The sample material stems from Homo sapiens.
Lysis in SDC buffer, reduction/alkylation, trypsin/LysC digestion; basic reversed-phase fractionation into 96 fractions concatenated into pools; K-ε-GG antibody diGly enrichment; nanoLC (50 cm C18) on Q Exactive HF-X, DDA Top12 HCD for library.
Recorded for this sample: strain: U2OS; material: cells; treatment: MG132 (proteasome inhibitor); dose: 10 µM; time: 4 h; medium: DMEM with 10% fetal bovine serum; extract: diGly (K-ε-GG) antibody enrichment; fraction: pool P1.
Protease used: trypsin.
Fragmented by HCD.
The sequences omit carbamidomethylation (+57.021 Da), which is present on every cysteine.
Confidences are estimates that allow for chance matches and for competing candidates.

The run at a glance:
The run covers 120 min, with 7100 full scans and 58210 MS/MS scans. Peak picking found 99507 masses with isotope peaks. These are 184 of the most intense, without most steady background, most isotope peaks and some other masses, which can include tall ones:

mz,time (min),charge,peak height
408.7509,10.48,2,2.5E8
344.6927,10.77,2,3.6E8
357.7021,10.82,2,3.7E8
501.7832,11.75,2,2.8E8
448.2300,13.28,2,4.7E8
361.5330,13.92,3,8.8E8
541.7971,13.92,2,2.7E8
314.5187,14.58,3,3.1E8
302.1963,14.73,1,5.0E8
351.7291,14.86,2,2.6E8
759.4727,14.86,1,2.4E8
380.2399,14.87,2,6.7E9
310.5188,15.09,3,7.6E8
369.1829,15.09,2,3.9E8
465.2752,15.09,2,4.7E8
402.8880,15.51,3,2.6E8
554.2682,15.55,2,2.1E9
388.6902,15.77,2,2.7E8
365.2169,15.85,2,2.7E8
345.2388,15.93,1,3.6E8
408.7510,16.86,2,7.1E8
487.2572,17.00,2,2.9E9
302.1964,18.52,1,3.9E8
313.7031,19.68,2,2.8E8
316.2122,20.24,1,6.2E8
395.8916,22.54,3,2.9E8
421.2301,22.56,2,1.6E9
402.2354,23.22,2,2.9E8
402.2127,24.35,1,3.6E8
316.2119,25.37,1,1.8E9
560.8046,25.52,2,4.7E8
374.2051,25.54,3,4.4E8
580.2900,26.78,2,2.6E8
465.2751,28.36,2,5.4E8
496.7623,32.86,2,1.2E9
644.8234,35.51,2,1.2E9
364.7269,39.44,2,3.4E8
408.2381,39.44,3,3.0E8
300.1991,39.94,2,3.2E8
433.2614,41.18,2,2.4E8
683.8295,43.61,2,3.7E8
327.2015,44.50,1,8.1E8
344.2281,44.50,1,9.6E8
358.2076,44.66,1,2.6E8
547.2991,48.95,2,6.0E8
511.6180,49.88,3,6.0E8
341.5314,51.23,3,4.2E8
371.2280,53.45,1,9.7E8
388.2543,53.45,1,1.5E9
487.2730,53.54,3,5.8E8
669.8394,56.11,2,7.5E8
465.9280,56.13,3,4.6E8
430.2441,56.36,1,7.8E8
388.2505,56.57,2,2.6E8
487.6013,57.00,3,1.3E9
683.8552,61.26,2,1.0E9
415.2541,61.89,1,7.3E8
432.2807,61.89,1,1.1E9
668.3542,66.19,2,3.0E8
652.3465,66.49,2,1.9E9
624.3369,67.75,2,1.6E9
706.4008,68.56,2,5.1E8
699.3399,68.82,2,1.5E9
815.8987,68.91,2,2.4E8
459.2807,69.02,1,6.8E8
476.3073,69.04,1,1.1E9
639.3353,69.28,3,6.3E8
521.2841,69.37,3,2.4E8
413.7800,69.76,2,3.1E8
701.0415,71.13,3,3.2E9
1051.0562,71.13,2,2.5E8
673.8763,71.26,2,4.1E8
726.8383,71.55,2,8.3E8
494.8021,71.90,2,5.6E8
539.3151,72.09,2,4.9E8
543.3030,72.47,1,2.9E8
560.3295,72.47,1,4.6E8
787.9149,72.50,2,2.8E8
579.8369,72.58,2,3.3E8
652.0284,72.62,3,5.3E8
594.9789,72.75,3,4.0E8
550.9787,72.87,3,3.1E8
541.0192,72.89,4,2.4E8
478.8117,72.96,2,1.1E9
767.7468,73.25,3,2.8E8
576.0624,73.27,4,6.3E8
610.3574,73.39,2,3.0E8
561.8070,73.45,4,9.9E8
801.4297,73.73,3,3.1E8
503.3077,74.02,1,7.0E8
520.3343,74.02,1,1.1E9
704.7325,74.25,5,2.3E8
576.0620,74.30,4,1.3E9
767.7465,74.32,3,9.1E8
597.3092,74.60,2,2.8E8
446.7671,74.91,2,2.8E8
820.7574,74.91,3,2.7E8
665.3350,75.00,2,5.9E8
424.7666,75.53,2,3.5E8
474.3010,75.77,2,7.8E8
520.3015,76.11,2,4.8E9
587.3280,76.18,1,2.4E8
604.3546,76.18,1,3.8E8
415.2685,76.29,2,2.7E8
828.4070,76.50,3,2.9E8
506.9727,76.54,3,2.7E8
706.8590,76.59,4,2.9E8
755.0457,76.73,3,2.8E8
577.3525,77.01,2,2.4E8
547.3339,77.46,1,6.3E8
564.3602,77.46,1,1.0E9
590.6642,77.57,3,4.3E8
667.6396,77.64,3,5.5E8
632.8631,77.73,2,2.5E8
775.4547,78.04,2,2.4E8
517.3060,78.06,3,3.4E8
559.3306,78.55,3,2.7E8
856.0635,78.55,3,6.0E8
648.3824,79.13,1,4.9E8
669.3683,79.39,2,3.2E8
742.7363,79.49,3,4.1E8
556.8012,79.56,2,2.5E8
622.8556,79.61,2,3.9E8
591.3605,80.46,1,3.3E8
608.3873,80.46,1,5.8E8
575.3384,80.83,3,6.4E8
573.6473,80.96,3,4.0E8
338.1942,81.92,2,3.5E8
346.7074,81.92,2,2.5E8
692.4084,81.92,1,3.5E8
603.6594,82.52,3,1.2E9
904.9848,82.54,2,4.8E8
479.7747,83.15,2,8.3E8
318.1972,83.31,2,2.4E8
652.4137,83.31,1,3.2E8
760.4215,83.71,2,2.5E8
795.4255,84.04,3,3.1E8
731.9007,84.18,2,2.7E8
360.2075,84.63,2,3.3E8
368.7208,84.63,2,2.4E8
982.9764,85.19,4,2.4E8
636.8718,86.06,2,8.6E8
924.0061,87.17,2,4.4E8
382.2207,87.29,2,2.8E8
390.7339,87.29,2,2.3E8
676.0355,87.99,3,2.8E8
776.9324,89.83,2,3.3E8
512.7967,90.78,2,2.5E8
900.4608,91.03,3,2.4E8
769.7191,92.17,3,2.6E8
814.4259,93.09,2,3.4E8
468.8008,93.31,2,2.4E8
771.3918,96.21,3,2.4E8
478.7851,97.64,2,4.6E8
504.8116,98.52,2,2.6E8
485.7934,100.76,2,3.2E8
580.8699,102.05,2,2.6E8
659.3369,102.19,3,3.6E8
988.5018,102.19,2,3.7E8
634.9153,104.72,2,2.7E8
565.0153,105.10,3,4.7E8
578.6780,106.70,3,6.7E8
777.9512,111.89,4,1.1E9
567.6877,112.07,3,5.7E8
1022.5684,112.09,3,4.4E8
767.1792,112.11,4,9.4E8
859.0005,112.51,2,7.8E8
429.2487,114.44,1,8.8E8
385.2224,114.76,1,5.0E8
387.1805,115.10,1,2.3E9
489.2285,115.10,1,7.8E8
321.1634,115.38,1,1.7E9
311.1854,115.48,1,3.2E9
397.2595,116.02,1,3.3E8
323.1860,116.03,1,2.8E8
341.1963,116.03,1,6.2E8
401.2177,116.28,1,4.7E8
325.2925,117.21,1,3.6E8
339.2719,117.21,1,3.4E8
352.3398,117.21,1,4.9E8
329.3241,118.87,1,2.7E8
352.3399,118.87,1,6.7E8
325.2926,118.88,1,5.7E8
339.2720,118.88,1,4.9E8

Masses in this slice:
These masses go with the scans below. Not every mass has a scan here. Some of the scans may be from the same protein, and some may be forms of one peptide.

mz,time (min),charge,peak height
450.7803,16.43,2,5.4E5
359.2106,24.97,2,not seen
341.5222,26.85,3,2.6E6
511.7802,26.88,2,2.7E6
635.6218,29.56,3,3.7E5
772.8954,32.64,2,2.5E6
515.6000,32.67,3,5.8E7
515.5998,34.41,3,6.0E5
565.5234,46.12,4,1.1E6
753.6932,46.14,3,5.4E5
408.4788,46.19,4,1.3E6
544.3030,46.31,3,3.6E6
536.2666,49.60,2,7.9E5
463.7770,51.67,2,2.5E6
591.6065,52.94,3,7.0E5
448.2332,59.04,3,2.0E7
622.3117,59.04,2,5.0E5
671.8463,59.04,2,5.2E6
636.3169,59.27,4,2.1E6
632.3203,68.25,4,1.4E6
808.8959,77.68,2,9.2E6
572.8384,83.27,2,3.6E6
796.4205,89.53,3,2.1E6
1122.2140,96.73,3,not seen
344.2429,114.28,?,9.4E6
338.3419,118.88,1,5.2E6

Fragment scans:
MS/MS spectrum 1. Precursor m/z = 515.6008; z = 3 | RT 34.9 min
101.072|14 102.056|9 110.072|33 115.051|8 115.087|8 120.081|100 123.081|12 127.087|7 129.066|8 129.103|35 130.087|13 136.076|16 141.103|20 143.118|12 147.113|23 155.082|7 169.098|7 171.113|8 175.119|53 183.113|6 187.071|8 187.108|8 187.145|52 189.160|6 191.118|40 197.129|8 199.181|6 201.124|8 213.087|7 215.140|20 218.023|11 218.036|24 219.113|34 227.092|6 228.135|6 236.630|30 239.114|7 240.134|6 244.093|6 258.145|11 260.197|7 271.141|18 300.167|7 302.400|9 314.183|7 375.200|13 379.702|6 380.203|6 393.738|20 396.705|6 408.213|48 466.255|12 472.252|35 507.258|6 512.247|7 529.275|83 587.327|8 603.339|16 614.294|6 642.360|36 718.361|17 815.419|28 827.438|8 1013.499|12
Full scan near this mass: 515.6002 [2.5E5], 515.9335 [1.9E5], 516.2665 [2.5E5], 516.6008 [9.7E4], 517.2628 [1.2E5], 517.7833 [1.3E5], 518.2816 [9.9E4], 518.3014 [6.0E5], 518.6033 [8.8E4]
ID: FAAK[+114.0429]GEGQLGPAER
Chance of being right: 99%
Fragment matches:
ion	m/z
Imm-Q	101.072
Imm-E	102.056
Imm-F	120.081
internal-GP-CO	127.087
internal-PA-CO	141.103
internal-LG-CO	143.118
internal-GP	155.082
internal-PA	169.098
internal-LG	171.113
y1+	175.119
internal-GE	187.071
a2+	191.118
b2+	219.113
y4++	236.630
internal-GEG	244.093
internal-K[+114.0429]G	300.167
internal-AK[+114.0429]	314.183
y3+	375.200
y4+	472.252
y10++	507.258
y5-NH3+	512.247
y5+	529.275
y6+	642.360
y8+	827.438
y10+	1013.499

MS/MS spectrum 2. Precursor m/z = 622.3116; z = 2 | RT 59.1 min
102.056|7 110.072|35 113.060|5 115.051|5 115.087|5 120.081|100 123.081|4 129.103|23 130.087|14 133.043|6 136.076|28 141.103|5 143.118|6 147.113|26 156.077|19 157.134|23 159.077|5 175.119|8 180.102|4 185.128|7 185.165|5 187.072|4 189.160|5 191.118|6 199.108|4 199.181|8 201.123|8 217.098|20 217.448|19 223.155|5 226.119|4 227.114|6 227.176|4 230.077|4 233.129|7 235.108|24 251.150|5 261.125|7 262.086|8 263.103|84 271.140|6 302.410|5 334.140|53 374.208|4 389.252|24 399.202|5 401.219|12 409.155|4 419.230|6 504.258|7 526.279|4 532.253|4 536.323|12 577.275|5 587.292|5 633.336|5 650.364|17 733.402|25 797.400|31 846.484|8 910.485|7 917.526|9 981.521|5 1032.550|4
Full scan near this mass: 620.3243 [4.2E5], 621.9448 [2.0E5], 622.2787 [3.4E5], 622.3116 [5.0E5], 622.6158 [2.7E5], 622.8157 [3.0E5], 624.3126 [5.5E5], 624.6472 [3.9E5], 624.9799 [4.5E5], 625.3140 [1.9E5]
ID: FDAIM[+15.9949]NFK[+114.0429]K
Chance of being right: 99%
Fragment matches:
ion	m/z
Imm-F	120.081
y1-H2O+	129.103
y1-NH3+	130.087
y1+	147.113
internal-AI-CO	157.134
internal-DA-CO	159.077
internal-AI	185.128
internal-DA	187.072
a2+	235.108
internal-IM[+15.9949]	261.125
internal-M[+15.9949]N	262.086
b2+	263.103
b3+	334.140
y2+	389.252
y5++	399.202
internal-M[+15.9949]NF	409.155
internal-NFK[+114.0429]	504.258
y3+	536.323
y4-NH3+	633.336
y4+	650.364
y5-CH4SO+	733.402
y5+	797.400
y6-CH4SO+	846.484
y6+	910.485
y7-CH4SO+	917.526
y7+	981.521
y8-CH4SO+	1032.550

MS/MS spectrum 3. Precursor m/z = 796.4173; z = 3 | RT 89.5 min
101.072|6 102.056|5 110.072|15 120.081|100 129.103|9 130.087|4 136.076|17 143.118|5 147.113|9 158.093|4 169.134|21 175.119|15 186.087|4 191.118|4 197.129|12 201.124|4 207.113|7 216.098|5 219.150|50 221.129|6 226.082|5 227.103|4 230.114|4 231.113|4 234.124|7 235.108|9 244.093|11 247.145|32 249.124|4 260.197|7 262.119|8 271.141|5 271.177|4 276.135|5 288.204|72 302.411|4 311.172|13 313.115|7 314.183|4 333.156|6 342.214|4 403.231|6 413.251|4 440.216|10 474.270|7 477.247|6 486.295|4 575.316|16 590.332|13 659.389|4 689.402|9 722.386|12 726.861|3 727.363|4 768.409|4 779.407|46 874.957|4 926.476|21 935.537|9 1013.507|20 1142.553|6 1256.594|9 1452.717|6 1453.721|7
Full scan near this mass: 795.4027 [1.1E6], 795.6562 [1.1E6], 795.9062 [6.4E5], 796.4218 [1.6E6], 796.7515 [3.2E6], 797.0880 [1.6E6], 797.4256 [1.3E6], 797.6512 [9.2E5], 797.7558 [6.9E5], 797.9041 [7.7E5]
ID: FVVK[+114.0429]AYLPVNESFGFTADLR
Chance of being right: 99%
Fragment matches:
ion	m/z
Imm-E	102.056
Imm-F	120.081
Imm-Y	136.076
y1-NH3+	158.093
internal-PV-CO	169.134
y1+	175.119
internal-PV	197.129
internal-AY-CO	207.113
internal-NE-CO	216.098
a2+	219.150
internal-FT-CO	221.129
internal-NE-H2O	226.082
internal-FT-H2O	231.113
internal-AY	235.108
internal-NE	244.093
b2+	247.145
internal-FT	249.124
y2-NH3+	271.177
y2+	288.204
internal-PVN	311.172
internal-K[+114.0429]A	314.183
internal-VK[+114.0429]	342.214
y3+	403.231
internal-VK[+114.0429]A	413.251
internal-PVNE	440.216
y4+	474.270
internal-K[+114.0429]AY	477.247
y5+	575.316
internal-K[+114.0429]AYL	590.332
b5+	659.389
y6+	722.386
y13++	726.861
y13++ isotope	727.363
y7+	779.407
y8+	926.476
b7+	935.537
y9+	1013.507
y10+	1142.553
y11+	1256.594
y13+	1452.717
y13+ isotope	1453.721

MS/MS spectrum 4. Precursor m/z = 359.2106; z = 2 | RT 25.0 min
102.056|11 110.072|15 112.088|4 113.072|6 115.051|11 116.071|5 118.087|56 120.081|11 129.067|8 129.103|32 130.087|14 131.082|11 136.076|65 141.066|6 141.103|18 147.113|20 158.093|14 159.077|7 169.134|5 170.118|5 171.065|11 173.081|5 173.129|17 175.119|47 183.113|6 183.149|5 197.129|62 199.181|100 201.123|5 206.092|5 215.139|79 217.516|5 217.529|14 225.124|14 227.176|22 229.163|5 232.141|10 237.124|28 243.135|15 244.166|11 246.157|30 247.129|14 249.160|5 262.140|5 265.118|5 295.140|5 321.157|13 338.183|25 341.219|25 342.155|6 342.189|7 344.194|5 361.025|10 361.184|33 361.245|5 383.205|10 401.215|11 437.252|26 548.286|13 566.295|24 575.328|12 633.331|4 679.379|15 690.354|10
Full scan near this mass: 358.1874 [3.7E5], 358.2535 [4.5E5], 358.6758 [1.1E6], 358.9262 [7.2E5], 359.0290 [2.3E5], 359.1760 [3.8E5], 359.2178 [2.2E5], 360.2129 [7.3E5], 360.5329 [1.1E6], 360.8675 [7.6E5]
ID: not identified

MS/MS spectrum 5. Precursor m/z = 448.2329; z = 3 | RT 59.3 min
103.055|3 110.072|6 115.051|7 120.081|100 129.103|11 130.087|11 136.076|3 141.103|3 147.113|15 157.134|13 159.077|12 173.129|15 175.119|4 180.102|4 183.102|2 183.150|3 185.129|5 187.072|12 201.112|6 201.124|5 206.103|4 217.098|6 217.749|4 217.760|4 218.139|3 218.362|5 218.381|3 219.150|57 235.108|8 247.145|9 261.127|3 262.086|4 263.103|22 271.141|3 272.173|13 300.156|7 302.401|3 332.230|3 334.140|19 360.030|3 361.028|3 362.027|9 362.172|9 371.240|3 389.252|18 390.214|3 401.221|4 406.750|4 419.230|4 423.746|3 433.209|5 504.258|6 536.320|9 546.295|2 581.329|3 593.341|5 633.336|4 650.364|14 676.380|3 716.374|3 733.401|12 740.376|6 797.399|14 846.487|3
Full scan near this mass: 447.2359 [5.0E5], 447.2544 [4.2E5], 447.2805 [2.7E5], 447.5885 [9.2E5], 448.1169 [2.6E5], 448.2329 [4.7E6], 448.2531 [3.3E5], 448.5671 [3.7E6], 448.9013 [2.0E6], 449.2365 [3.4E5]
Compared with scan 2, the neutral mass is about 99.07 Da heavier. The two peak together, so the shorter may have broken off the longer in the ion source. The peaks in common include scan 2's y1+, y2+, y3+, y4+ and y5+. Moved by the same mass: that scan's b2+ to 362.172 (b3+ here), b3+ to 433.209 (b4+ here).
ID: VFDAIM[+15.9949]NFK[+114.0429]K
Chance of being right: 99%
Fragment matches:
ion	m/z
Imm-F	120.081
y1-H2O+	129.103
y1-NH3+	130.087
y1+	147.113
internal-AI-CO	157.134
internal-DA-CO	159.077
internal-AI	185.129
internal-DA	187.072
a2+	219.150
internal-FD-CO	235.108
b2+	247.145
internal-IM[+15.9949]	261.127
internal-M[+15.9949]N	262.086
internal-FD	263.103
internal-DAI	300.156
internal-FDA	334.140
b3+	362.172
y2-H2O+	371.240
y2+	389.252
internal-FK[+114.0429]	390.214
b4+	433.209
internal-NFK[+114.0429]	504.258
y3+	536.320
b5+	546.295
y4-NH3+	633.336
y4+	650.364
y5-CH4SO+	733.401
y5+	797.399
y6-CH4SO+	846.487

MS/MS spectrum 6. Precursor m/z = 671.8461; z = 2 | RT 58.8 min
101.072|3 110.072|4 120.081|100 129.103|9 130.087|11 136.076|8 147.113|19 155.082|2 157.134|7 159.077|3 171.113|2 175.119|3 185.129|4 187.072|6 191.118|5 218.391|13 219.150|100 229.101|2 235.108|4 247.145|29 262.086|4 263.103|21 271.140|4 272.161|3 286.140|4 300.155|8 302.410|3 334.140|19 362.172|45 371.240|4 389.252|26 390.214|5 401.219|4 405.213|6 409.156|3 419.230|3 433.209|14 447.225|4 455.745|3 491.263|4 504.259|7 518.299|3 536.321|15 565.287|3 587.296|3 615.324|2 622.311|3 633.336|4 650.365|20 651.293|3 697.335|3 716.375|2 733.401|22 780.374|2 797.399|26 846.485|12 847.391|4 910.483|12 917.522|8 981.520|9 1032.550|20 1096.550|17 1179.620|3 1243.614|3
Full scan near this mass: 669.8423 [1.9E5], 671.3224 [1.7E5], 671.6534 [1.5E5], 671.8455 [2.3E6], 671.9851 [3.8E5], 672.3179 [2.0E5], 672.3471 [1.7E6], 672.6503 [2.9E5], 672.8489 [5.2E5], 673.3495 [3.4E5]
The same neutral mass as scan 5, at another charge and at about the same time. Shared peaks include that scan's b2+, b3+, b4+, y1+, y2+, y3+, y4+ and y5+.
ID: VFDAIM[+15.9949]NFK[+114.0429]K
Chance of being right: 99%
Fragment matches:
ion	m/z
Imm-F	120.081
y1-H2O+	129.103
y1-NH3+	130.087
y1+	147.113
internal-AI-CO	157.134
internal-DA-CO	159.077
internal-AI	185.129
internal-DA	187.072
a2+	219.150
internal-FD-CO	235.108
b2+	247.145
internal-M[+15.9949]N	262.086
internal-FD	263.103
internal-DAI	300.155
internal-FDA	334.140
b3+	362.172
y2-H2O+	371.240
y2+	389.252
internal-FK[+114.0429]	390.214
a4+	405.213
internal-M[+15.9949]NF	409.156
b4+	433.209
internal-FDAI	447.225
y6++	455.745
y7++	491.263
internal-NFK[+114.0429]	504.259
y3+	536.321
y9++	622.311
y4-NH3+	633.336
y4+	650.365
internal-M[+15.9949]NFK[+114.0429]	651.293
y5-CH4SO+	733.401
y5-NH3+	780.374
y5+	797.399
y6-CH4SO+	846.485
y6+	910.483
y7-CH4SO+	917.522
y7+	981.520
y8-CH4SO+	1032.550
y8+	1096.550
y9-CH4SO+	1179.620
y9+	1243.614

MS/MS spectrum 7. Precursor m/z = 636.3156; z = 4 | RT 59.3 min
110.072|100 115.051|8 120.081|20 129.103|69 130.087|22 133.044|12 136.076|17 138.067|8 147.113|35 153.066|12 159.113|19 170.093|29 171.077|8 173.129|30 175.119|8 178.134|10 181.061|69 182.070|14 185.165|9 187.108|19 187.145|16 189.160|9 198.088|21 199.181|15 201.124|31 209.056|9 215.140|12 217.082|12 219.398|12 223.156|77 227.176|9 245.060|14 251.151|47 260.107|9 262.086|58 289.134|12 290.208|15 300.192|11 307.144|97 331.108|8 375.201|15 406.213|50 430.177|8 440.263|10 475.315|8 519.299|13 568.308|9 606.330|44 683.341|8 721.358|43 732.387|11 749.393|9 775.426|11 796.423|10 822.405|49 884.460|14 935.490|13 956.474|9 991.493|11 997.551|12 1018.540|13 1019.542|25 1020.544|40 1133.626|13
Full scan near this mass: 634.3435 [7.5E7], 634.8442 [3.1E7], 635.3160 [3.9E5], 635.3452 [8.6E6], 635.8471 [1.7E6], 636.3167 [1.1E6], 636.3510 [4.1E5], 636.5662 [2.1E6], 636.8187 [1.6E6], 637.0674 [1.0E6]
ID: NM[+15.9949]SVIAHVDHGK[+114.0429]STLTDSLVCK
Chance of being right: 90%
Fragment matches:
ion	m/z
Imm-H	110.072
y1-H2O+	129.103
y1-NH3+	130.087
Imm-C(cam)	133.044
y1+	147.113
b2-CH4SO+	198.088
b2-NH3+	245.060
b2+	262.086
y2-H2O+	289.134
internal-SVI	300.192
y2+	307.144
b3-H2O+	331.108
y3+	406.213
b4-H2O+	430.177
y4+	519.299
b6-CH4SO+	568.308
y5+	606.330
y6+	721.358
y7+	822.405
y8+	935.490
y17++	991.493

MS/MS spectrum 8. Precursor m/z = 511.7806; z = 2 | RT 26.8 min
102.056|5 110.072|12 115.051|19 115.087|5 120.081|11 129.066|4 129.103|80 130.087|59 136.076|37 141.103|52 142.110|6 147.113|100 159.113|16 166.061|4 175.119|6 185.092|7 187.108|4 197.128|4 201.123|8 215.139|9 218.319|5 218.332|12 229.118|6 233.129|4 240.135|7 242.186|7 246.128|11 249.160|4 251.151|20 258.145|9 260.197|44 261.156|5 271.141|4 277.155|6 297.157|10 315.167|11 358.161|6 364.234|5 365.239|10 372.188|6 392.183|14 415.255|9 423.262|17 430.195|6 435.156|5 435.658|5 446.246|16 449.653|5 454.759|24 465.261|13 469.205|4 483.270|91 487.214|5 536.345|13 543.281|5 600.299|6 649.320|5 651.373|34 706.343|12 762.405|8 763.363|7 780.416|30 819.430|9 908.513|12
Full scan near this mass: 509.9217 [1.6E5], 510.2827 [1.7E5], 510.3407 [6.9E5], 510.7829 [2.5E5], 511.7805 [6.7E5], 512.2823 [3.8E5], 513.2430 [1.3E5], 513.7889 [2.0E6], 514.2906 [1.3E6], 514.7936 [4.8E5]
ID: K[+114.0429]EDLYLK
Chance of being right: 99%
Fragment matches:
ion	m/z
Imm-E	102.056
y1-H2O+	129.103
y1-NH3+	130.087
Imm-Y	136.076
y1+	147.113
y2-H2O+	242.186
y2+	260.197
internal-EDL	358.161
b2+	372.188
internal-DLY	392.183
y3+	423.262
b3-H2O+	469.205
b3+	487.214
y4+	536.345
b4+	600.299
y5+	651.373
y6-H2O+	762.405
b5+	763.363
y6+	780.416

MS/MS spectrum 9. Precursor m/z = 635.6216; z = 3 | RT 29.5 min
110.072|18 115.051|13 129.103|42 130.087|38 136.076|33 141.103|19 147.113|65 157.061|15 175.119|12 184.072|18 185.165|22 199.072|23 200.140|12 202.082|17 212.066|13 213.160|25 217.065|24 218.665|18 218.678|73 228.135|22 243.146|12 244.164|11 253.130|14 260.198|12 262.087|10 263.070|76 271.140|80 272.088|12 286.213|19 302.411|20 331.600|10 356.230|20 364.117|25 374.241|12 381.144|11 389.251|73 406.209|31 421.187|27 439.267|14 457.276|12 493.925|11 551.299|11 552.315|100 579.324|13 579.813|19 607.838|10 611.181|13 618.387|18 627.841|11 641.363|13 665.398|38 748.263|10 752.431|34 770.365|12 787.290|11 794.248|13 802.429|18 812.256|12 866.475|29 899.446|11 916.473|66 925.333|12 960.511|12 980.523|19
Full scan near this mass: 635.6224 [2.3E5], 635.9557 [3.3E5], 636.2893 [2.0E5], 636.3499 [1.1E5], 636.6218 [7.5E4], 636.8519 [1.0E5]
ID: M[+15.9949]DTCSSNLNNSIYK[+114.0429]K
Chance of being right: 99%
Fragment matches:
ion	m/z
y1-H2O+	129.103
y1-NH3+	130.087
Imm-Y	136.076
y1+	147.113
b2-CH4SO+	199.072
b2+	263.070
b3+	364.117
y2+	389.251
y3+	552.315
b5+	611.181
y4+	665.398
y5+	752.431
b7-H2O+	794.248
b7+	812.256
y6+	866.475
b8+	925.333
y7+	980.523

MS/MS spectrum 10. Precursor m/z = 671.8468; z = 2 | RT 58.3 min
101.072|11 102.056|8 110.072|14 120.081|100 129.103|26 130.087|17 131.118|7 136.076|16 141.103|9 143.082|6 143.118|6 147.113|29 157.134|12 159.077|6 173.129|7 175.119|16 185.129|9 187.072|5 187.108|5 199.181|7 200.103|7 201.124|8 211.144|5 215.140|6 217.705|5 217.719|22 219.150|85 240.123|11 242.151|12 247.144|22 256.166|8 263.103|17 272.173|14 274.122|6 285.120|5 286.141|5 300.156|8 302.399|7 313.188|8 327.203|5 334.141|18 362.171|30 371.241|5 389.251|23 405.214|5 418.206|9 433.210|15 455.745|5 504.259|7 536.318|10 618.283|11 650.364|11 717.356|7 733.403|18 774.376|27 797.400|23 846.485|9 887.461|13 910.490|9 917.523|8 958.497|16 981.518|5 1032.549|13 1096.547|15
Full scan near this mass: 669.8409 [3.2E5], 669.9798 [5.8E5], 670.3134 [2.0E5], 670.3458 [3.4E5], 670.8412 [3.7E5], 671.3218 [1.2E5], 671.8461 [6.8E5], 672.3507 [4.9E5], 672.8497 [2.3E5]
The same precursor as scan 6. The peaks in common include scan 6's y2+, y3+, y4+, y5+, y6+, y6++, y7+ and y8+.
ID: VFDAIM[+15.9949]NFK[+114.0429]K
Chance of being right: 99%
Fragment matches:
ion	m/z
Imm-F	120.081
y1-H2O+	129.103
y1-NH3+	130.087
y1+	147.113
internal-AI-CO	157.134
internal-DA-CO	159.077
internal-AI	185.129
internal-DA	187.072
a2+	219.150
b2+	247.144
internal-FD	263.103
internal-DAI	300.156
internal-FDA	334.141
b3+	362.171
y2-H2O+	371.241
y2+	389.251
a4+	405.214
b4+	433.210
y6++	455.745
internal-NFK[+114.0429]	504.259
y3+	536.318
y4+	650.364
y5-CH4SO+	733.403
y5+	797.400
y6-CH4SO+	846.485
y6+	910.490
y7-CH4SO+	917.523
y7+	981.518
y8-CH4SO+	1032.549
y8+	1096.547

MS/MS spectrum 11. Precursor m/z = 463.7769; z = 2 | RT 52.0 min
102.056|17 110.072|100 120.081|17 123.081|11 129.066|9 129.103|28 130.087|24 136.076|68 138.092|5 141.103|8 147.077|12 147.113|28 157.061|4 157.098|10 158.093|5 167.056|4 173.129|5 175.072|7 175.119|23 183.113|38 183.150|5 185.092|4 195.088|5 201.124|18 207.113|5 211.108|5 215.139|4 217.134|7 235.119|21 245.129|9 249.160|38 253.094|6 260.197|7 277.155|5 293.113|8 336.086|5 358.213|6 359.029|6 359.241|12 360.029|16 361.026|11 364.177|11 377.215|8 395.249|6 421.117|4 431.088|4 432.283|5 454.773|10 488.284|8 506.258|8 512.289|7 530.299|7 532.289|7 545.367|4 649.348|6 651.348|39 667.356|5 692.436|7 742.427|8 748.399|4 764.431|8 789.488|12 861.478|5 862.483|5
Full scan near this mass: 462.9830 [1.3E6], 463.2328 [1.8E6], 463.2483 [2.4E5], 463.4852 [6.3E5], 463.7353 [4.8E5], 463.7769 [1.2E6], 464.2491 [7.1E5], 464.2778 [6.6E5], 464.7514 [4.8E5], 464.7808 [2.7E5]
ID: HPFLTALK
Chance of being right: 99%
Fragment matches:
ion	m/z
Imm-H	110.072
Imm-F	120.081
y1-H2O+	129.103
y1-NH3+	130.087
y1+	147.113
b2+	235.119
y2+	260.197
internal-PFL	358.213
b3-H2O+	364.177
y7++	395.249
y4+	432.283
precursor-H2O++	454.773
internal-PFLTA	530.299
y5+	545.367
b6-H2O+	649.348
b6+	667.356
y6+	692.436
y7+	789.488

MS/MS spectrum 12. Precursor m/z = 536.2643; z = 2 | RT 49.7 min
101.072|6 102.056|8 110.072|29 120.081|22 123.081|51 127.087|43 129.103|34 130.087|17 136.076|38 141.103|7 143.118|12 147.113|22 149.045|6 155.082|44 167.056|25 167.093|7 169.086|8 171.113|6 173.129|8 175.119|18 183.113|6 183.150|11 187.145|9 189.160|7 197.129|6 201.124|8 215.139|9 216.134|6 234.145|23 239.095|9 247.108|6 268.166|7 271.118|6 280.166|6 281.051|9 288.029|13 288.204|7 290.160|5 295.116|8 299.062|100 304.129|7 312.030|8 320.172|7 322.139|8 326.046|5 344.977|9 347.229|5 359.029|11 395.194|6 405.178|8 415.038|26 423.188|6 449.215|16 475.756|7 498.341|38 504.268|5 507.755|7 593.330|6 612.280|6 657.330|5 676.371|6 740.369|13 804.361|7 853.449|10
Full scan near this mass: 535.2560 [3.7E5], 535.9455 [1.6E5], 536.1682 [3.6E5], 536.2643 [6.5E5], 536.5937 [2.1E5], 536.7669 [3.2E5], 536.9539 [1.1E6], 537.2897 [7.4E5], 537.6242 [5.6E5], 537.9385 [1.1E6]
ID: GPLM[+15.9949]M[+15.9949]YISK
Chance of being right: 99%
Fragment matches:
ion	m/z
a2+	127.087
y1-H2O+	129.103
y1-NH3+	130.087
Imm-Y	136.076
y1+	147.113
b2+	155.082
y2-H2O+	216.134
y2+	234.145
b3+	268.166
y3+	347.229
y8-CH4SO++	475.756
precursor-CH4SO++	504.268
y8++	507.755
y5-CH4SO+	593.330
y5+	657.330
y6-CH4SO+	740.369
y6+	804.361
y7-CH4SO+	853.449

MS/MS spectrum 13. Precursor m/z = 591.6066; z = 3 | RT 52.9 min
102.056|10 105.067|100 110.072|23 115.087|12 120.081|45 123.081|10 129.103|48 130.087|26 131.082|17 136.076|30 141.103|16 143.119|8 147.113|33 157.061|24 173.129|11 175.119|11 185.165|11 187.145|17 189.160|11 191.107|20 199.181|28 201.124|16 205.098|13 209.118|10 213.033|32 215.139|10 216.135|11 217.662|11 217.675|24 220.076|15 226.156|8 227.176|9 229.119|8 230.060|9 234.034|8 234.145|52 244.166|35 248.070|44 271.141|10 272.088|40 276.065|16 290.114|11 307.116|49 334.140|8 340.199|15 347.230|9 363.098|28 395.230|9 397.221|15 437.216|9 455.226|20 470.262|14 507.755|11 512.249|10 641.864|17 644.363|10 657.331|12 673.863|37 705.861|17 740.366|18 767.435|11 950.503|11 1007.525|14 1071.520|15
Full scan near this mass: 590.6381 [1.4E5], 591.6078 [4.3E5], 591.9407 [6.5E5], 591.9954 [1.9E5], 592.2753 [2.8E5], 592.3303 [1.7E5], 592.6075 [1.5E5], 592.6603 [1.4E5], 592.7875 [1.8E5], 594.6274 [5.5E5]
Against scan 12, this peptide measures about 701.28 Da heavier. Recurring here: that scan's y1+, y2+, y3+, y5+ and y8++.
ID: SCDPK[+114.0429]GPLM[+15.9949]M[+15.9949]YISK
Chance of being right: 99%
Fragment matches:
ion	m/z
y1-H2O+	129.103
y1-NH3+	130.087
Imm-Y	136.076
y1+	147.113
y2-H2O+	216.135
a2+	220.076
b2-H2O+	230.060
y2+	234.145
b2+	248.070
y3+	347.230
b3+	363.098
internal-PK[+114.0429]G	397.221
internal-DPK[+114.0429]	455.226
y8++	507.755
internal-DPK[+114.0429]G	512.249
y5+	657.331
y11-CH4SO++	673.863
y11++	705.861
y6-CH4SO+	740.366
y8-CH4SO+	950.503
y9-CH4SO+	1007.525
y9+	1071.520

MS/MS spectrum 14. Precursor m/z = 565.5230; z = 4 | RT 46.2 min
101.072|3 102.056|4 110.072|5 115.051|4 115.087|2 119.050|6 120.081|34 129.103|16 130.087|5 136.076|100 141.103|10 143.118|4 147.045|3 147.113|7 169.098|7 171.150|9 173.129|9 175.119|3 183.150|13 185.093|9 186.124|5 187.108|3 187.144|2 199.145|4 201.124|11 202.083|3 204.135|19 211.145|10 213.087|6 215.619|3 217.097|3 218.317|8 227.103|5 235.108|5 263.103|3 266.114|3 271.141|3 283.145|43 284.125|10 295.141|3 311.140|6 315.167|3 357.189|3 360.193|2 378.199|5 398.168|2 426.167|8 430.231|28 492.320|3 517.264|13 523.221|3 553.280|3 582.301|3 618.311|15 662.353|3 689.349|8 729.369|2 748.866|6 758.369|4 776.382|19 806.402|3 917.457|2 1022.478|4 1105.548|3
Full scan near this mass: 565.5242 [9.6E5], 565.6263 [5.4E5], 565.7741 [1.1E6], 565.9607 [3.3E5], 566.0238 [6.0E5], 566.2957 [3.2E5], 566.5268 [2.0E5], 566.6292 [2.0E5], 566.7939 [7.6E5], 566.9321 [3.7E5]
ID: YFDPANGK[+114.0429]FSK[+114.0429]SATSPEGK
Chance of being right: 85%
Fragment matches:
ion	m/z
Imm-E	102.056
Imm-F	120.081
y1-H2O+	129.103
y1-NH3+	130.087
Imm-Y	136.076
internal-PA-CO	141.103
y1+	147.113
internal-PA	169.098
internal-SP	185.093
y2-H2O+	186.124
y2-NH3+	187.108
y2+	204.135
internal-DP	213.087
y4++	215.619
internal-FS-H2O	217.097
internal-PE	227.103
internal-FS	235.108
internal-FD	263.103
a2+	283.145
internal-DPA	284.125
b2+	311.140
y3-H2O+	315.167
a3+	398.168
b3+	426.167
y4+	430.231
y5+	517.264
b4+	523.221
y10++	553.280
internal-PANGK[+114.0429]	582.301
y6+	618.311
y7+	689.349
internal-PANGK[+114.0429]F	729.369
y8-H2O+	758.369
y8+	776.382
y16++	917.457
y10+	1105.548

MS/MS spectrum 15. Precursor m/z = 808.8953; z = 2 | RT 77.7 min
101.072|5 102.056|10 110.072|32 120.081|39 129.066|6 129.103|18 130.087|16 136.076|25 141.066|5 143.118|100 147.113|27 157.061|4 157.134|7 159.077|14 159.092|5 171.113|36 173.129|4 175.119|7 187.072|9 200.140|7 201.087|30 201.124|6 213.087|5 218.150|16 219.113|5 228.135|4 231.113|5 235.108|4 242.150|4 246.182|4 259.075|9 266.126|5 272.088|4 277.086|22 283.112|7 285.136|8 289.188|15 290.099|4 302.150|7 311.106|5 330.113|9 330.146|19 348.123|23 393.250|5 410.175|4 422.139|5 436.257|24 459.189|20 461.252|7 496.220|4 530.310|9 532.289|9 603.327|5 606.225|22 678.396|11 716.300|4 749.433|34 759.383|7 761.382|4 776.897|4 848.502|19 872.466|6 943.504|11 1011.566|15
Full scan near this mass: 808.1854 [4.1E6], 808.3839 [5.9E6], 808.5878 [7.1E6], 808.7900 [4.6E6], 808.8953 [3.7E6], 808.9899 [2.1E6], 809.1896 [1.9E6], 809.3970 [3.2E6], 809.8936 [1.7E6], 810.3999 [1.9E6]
ID: [-17.0265]-QFAEM[+15.9949]YVAK[+114.0429]FAAK
Chance of being right: 99%
Fragment matches:
ion	m/z
Imm-Q	101.072
Imm-E	102.056
Imm-F	120.081
y1-H2O+	129.103
y1-NH3+	130.087
Imm-Y	136.076
y1+	147.113
y2-H2O+	200.140
y2-NH3+	201.124
y2+	218.150
a2+	231.113
y3+	289.188
a3+	302.150
internal-AEM[+15.9949]-H2O	330.113
b3+	330.146
internal-AEM[+15.9949]	348.123
internal-M[+15.9949]YV	410.175
y4+	436.257
b4+	459.189
internal-AK[+114.0429]F	461.252
internal-AK[+114.0429]FA	532.289
b5+	606.225
y5+	678.396
y6+	749.433
precursor-CH4SO++	776.897
y7+	848.502
y8+	1011.566

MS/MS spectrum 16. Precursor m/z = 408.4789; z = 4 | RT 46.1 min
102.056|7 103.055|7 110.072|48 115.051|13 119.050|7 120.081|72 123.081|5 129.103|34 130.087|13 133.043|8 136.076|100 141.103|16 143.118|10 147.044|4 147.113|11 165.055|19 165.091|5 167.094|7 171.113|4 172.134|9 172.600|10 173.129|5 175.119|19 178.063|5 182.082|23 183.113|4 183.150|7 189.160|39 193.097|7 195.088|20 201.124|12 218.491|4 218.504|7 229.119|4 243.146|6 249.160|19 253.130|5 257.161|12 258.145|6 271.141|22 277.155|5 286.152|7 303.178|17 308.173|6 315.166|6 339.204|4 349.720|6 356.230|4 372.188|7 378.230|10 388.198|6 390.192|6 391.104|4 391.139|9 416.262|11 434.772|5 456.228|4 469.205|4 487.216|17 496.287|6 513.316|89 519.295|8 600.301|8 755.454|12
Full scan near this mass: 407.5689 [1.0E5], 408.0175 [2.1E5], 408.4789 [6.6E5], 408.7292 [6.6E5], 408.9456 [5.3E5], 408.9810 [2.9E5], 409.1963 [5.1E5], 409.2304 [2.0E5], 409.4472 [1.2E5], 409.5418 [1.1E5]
Against scan 8, this peptide measures about 608.34 Da heavier. Shared peaks include that scan's b2+, b3+ and b4+. Shifted by that mass: that scan's y1+ to 755.454 (y5+ here).
ID: K[+114.0429]EDLYLK[+114.0429]PIQR
Chance of being right: 85%
Fragment matches:
ion	m/z
Imm-E	102.056
Imm-Y	136.076
y1+	175.119
y4++	257.161
y2-NH3+	286.152
y2+	303.178
internal-PIQ	339.204
b2+	372.188
y5++	378.230
y3+	416.262
y6++	434.772
b3-H2O+	469.205
b3+	487.216
y4-NH3+	496.287
y4+	513.316
internal-YLK[+114.0429]	519.295
b4+	600.301
y5+	755.454

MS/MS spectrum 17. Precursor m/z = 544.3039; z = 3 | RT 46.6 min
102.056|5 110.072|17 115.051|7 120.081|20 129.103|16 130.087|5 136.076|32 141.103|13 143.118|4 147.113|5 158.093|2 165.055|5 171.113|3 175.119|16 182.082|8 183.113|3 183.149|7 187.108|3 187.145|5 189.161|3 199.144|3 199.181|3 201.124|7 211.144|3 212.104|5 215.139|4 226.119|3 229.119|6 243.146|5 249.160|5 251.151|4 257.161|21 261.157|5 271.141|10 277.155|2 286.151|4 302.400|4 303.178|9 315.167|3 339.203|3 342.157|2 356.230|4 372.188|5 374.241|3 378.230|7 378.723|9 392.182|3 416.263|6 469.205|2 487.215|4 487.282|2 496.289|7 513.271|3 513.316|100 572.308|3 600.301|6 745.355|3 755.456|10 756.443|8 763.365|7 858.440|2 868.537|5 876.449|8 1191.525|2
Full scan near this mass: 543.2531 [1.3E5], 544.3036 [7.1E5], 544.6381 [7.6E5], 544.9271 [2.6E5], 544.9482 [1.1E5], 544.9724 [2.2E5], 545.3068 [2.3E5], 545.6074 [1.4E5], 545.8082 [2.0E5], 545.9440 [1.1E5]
Same neutral mass as scan 16, at another charge. Recurring here: that scan's b4+, y1+, y2+, y3+, y4+, y4++, y5+ and y5++.
ID: K[+114.0429]EDLYLK[+114.0429]PIQR
Chance of being right: 85%
Fragment matches:
ion	m/z
Imm-E	102.056
Imm-Y	136.076
y1-NH3+	158.093
y1+	175.119
internal-PI-CO	183.149
internal-DL-CO	201.124
internal-PI	211.144
internal-DL	229.119
internal-LY-CO	249.160
y4++	257.161
internal-LY	277.155
y2-NH3+	286.151
y2+	303.178
internal-PIQ	339.203
internal-LK[+114.0429]	356.230
b2+	372.188
y5++	378.230
internal-DLY	392.182
y3+	416.263
b3-H2O+	469.205
b3+	487.215
y4-NH3+	496.289
y4+	513.316
a4+	572.308
b4+	600.301
b5-H2O+	745.355
y5+	755.456
b5+	763.365
b6-H2O+	858.440
y6+	868.537
b6+	876.449

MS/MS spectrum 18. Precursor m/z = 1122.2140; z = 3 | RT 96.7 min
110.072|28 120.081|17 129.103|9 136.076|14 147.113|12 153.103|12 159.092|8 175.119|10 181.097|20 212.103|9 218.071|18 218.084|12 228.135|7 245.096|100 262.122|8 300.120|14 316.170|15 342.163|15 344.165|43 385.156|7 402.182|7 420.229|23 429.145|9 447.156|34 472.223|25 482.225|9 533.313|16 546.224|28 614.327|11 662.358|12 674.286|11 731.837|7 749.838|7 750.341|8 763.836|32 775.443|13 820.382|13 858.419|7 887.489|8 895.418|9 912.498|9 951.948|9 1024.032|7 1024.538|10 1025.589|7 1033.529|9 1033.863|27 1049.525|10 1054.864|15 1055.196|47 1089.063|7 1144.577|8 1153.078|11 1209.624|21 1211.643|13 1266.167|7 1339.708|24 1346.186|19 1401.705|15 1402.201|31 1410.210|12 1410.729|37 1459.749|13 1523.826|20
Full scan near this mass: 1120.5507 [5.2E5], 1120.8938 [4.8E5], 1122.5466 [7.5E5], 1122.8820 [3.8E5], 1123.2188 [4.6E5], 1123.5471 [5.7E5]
ID: SDPM[+15.9949]VQCIIEESGEHIIAGAGELHLEICLK
Chance of being right: 99%
Fragment matches:
ion	m/z
Imm-H	110.072
y1-H2O+	129.103
y1+	147.113
internal-VQ	228.135
internal-PM[+15.9949]	245.096
b3+	300.120
internal-PM[+15.9949]V	344.165
internal-QCI	402.182
y3+	420.229
b4-H2O+	429.145
b4+	447.156
internal-PM[+15.9949]VQ	472.223
b5-CH4SO+	482.225
y4+	533.313
b5+	546.224
y5+	662.358
b6+	674.286
y6+	775.443
y16++	887.489
y7+	912.498
y19++	1024.032
y19++ isotope	1024.538
y8+	1025.589
y28+++	1054.864
y28+++ isotope	1055.196
y21-NH3++	1144.577
y21++	1153.078
y22++	1209.624
y10+	1211.643
y23++	1266.167
y12+	1339.708
y24++	1346.186
y25-NH3++	1401.705
y25-NH3++ isotope	1402.201
y25++	1410.210
y26++	1459.749
y14+	1523.826

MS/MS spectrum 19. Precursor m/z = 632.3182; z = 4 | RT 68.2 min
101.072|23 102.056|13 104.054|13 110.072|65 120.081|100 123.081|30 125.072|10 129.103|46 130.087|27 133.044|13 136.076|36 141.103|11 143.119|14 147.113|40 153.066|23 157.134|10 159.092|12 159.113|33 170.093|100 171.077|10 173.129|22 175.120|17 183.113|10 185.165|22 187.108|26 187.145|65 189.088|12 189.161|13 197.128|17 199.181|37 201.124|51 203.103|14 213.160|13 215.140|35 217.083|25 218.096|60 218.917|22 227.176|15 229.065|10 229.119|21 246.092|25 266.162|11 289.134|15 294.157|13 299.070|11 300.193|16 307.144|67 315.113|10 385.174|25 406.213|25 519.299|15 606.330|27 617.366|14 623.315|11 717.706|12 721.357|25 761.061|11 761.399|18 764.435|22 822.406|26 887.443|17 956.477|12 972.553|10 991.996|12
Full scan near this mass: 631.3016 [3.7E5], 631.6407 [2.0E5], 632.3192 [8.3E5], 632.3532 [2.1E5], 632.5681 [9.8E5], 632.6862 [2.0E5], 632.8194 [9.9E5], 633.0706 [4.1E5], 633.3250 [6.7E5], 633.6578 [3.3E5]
Relative to scan 7, the neutral mass is about 15.99 Da lighter. The peaks in common include scan 7's y1+, y2+, y3+, y4+, y5+, y6+ and y7+. Moved by the same mass: that scan's b2+ to 246.092.
ID: NMSVIAHVDHGK[+114.0429]STLTDSLVCK
Chance of being right: 90%
Fragment matches:
ion	m/z
Imm-M	104.054
Imm-H	110.072
y1-H2O+	129.103
y1-NH3+	130.087
Imm-C(cam)	133.044
y1+	147.113
a2+	218.096
b2-NH3+	229.065
b2+	246.092
y2-H2O+	289.134
internal-SVI	300.193
y2+	307.144
b3-H2O+	315.113
y3+	406.213
y4+	519.299
y5+	606.330
y6+	721.357
y20+++	761.061
y20+++ isotope	761.399
y7+	822.406
y15++	887.443

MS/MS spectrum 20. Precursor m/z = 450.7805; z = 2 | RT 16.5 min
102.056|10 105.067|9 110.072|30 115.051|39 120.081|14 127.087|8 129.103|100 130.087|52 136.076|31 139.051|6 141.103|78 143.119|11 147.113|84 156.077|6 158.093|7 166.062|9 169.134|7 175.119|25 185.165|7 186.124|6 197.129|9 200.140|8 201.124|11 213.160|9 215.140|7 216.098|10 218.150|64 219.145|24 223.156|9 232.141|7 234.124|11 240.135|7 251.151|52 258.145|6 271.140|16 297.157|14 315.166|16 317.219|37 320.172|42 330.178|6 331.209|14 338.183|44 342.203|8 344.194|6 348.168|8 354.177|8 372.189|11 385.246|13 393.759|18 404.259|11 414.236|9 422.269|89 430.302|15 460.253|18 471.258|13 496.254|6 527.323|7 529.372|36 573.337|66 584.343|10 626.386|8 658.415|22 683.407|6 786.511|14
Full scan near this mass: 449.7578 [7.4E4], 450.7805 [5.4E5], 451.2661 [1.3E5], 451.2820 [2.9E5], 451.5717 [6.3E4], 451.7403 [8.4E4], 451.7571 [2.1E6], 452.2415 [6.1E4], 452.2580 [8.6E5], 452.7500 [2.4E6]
ID: K[+114.0429]EVIVAK
Chance of being right: 98%
Fragment matches:
ion	m/z
Imm-E	102.056
y1-H2O+	129.103
y1-NH3+	130.087
y1+	147.113
y2-H2O+	200.140
y2-NH3+	201.124
y2+	218.150
y3+	317.219
internal-EVI	342.203
a2+	344.194
b2-H2O+	354.177
b2+	372.189
y4+	430.302
b3+	471.258
y5+	529.372
b4+	584.343
y6+	658.415
b5+	683.407

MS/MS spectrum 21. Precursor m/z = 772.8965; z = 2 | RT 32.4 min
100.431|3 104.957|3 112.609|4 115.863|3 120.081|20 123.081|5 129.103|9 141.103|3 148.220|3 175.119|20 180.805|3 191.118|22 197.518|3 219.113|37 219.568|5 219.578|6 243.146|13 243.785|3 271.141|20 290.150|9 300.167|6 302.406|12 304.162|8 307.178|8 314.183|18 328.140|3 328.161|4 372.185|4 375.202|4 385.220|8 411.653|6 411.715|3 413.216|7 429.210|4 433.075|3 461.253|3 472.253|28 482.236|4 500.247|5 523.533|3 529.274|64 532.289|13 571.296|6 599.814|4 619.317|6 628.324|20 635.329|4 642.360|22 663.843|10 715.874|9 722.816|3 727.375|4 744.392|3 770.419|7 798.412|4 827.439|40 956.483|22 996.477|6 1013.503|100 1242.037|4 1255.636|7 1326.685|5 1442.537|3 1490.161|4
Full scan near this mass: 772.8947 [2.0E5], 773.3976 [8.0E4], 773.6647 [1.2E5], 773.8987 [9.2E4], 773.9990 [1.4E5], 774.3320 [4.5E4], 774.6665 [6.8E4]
Same neutral mass as scan 1, in a different charge state, but 2 min earlier. Recurring here: that scan's b2+, y1+, y3+, y4+, y5+, y6+, y8+ and y10+.
ID: FAAK[+114.0429]GEGQLGPAER
Chance of being right: 99%
Fragment matches:
ion	m/z
Imm-F	120.081
y1+	175.119
a2+	191.118
b2+	219.113
b3+	290.150
internal-K[+114.0429]G	300.167
y2+	304.162
internal-AK[+114.0429]	314.183
y3+	375.202
internal-AAK[+114.0429]	385.220
internal-K[+114.0429]GE	429.210
y4+	472.253
b9-NH3++	500.247
y5+	529.274
b4+	532.289
b5-H2O+	571.296
y11-H2O++	619.317
y11++	628.324
y6+	642.360
y12++	663.843
y7+	770.419
y8+	827.439
y9+	956.483
y10-NH3+	996.477
y10+	1013.503
y11+	1255.636
y12+	1326.685

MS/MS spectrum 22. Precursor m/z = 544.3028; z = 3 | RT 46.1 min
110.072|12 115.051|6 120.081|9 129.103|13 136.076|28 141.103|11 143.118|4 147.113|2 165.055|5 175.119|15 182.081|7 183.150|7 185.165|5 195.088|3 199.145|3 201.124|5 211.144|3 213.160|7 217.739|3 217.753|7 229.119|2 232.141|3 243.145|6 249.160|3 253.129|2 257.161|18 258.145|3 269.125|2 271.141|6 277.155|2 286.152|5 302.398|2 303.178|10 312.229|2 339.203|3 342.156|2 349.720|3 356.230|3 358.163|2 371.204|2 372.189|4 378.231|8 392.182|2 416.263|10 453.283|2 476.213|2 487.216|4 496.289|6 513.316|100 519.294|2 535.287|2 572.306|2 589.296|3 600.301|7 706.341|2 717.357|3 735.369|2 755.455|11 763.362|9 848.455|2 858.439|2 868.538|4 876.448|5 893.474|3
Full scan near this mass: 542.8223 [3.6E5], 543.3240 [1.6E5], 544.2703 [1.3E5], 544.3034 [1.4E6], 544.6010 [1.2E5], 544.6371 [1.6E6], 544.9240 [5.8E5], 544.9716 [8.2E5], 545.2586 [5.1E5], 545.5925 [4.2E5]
The same neutral mass as scan 16, in a different charge state and at about the same time. Recurring here: scan 16's b4+, y1+, y2+, y3+, y4+, y4++, y5+ and y5++.
ID: K[+114.0429]EDLYLK[+114.0429]PIQR
Chance of being right: 80%
Fragment matches:
ion	m/z
Imm-Y	136.076
y1+	175.119
internal-PI-CO	183.150
internal-DL-CO	201.124
internal-PI	211.144
internal-DL	229.119
internal-LY-CO	249.160
y4++	257.161
internal-LY	277.155
y2-NH3+	286.152
y2+	303.178
internal-PIQ	339.203
internal-LK[+114.0429]	356.230
internal-EDL	358.163
b2+	372.189
y5++	378.231
internal-DLY	392.182
y3+	416.263
internal-LK[+114.0429]P	453.283
b3+	487.216
y4-NH3+	496.289
y4+	513.316
internal-YLK[+114.0429]	519.294
a4+	572.306
b4+	600.301
a5+	735.369
y5+	755.455
b5+	763.362
a6+	848.455
b6-H2O+	858.439
y6+	868.538
b6+	876.448

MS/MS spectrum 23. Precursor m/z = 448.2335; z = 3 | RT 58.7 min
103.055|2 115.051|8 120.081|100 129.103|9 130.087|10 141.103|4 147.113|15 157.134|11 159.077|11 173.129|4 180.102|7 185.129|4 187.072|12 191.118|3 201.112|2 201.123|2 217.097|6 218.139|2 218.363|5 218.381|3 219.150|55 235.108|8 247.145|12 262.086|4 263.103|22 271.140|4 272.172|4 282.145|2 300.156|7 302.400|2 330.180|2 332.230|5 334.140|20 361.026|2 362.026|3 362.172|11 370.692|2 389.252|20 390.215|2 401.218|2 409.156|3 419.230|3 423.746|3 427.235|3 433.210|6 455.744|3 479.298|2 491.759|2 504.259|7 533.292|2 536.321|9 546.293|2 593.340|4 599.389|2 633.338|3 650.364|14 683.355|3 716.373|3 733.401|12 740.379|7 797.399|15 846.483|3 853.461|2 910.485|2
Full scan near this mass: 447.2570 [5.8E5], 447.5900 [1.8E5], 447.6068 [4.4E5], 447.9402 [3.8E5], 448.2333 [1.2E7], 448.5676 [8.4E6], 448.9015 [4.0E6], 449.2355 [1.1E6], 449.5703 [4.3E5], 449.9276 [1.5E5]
Same neutral mass as scan 10, at another charge and at about the same time. Shared peaks include that scan's b4+, y1+, y2+, y3+, y4+, y5+, y6+ and y6++.
ID: VFDAIM[+15.9949]NFK[+114.0429]K
Chance of being right: 99%
Fragment matches:
ion	m/z
Imm-F	120.081
y1-H2O+	129.103
y1-NH3+	130.087
y1+	147.113
internal-AI-CO	157.134
internal-DA-CO	159.077
internal-AI	185.129
internal-DA	187.072
a2+	219.150
internal-FD-CO	235.108
b2+	247.145
internal-M[+15.9949]N	262.086
internal-FD	263.103
internal-DAI	300.156
internal-FDA	334.140
b3+	362.172
y2+	389.252
internal-FK[+114.0429]	390.215
internal-M[+15.9949]NF	409.156
y6-CH4SO++	423.746
b4+	433.210
y6++	455.744
internal-NFK[+114.0429]	504.259
y3+	536.321
b5+	546.293
y4-NH3+	633.338
y4+	650.364
y5-CH4SO+	733.401
y5+	797.399
y6-CH4SO+	846.483
y6+	910.485

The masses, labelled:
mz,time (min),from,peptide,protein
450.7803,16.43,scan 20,K[+114.0429]EVIVAK,AKT1
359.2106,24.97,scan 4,not assigned,-
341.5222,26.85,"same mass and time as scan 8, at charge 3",K[+114.0429]EDLYLK,EEF2
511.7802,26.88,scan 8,K[+114.0429]EDLYLK,EEF2
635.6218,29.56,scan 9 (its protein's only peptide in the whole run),M[+15.9949]DTCSSNLNNSIYK[+114.0429]K,F2R (rests on one peptide)
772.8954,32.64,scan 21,FAAK[+114.0429]GEGQLGPAER,EEF2
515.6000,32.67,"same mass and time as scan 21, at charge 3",FAAK[+114.0429]GEGQLGPAER,EEF2
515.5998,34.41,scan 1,FAAK[+114.0429]GEGQLGPAER,EEF2
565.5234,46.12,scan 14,YFDPANGK[+114.0429]FSK[+114.0429]SATSPEGK,EEF2
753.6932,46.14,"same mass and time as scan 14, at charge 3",YFDPANGK[+114.0429]FSK[+114.0429]SATSPEGK,EEF2
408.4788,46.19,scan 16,K[+114.0429]EDLYLK[+114.0429]PIQR,EEF2
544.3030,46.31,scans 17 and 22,K[+114.0429]EDLYLK[+114.0429]PIQR,EEF2
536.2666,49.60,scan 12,GPLM[+15.9949]M[+15.9949]YISK,EEF2
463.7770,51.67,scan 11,HPFLTALK,AKT1 (or a close relative)
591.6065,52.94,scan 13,SCDPK[+114.0429]GPLM[+15.9949]M[+15.9949]YISK,EEF2
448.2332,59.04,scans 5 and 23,VFDAIM[+15.9949]NFK[+114.0429]K,EEF2
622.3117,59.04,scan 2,FDAIM[+15.9949]NFK[+114.0429]K,EEF2
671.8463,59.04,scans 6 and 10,VFDAIM[+15.9949]NFK[+114.0429]K,EEF2
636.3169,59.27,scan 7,NM[+15.9949]SVIAHVDHGK[+114.0429]STLTDSLVCK,EEF2
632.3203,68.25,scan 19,NMSVIAHVDHGK[+114.0429]STLTDSLVCK,EEF2
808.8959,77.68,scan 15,[-17.0265]-QFAEM[+15.9949]YVAK[+114.0429]FAAK,EEF2
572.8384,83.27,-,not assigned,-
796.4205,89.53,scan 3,FVVK[+114.0429]AYLPVNESFGFTADLR,EEF2
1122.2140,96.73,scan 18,SDPM[+15.9949]VQCIIEESGEHIIAGAGELHLEICLK,EEF2
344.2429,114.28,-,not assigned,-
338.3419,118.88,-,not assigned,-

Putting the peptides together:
- Scans 1, 2, 3, 5, 6, 7, 8, 10, 12, 13, 14, 15, 16, 17, 18, 19, 21 and 23: 12 peptides of Elongation factor 2 (EEF2, P13639). These scans cover residues 21-42, 227-249, 265-283, 300-309, 387-400, 439-449, 530-559 and 782-801 of its 858 residues. Scan 22 may belong here too.
- Scans 11 and 20: 2 peptides of RAC-alpha serine/threonine-protein kinase (AKT1, P31749). These scans cover residues 183-189 and 207-214 of its 480 residues. 1 of the peptides could also come from a close relative.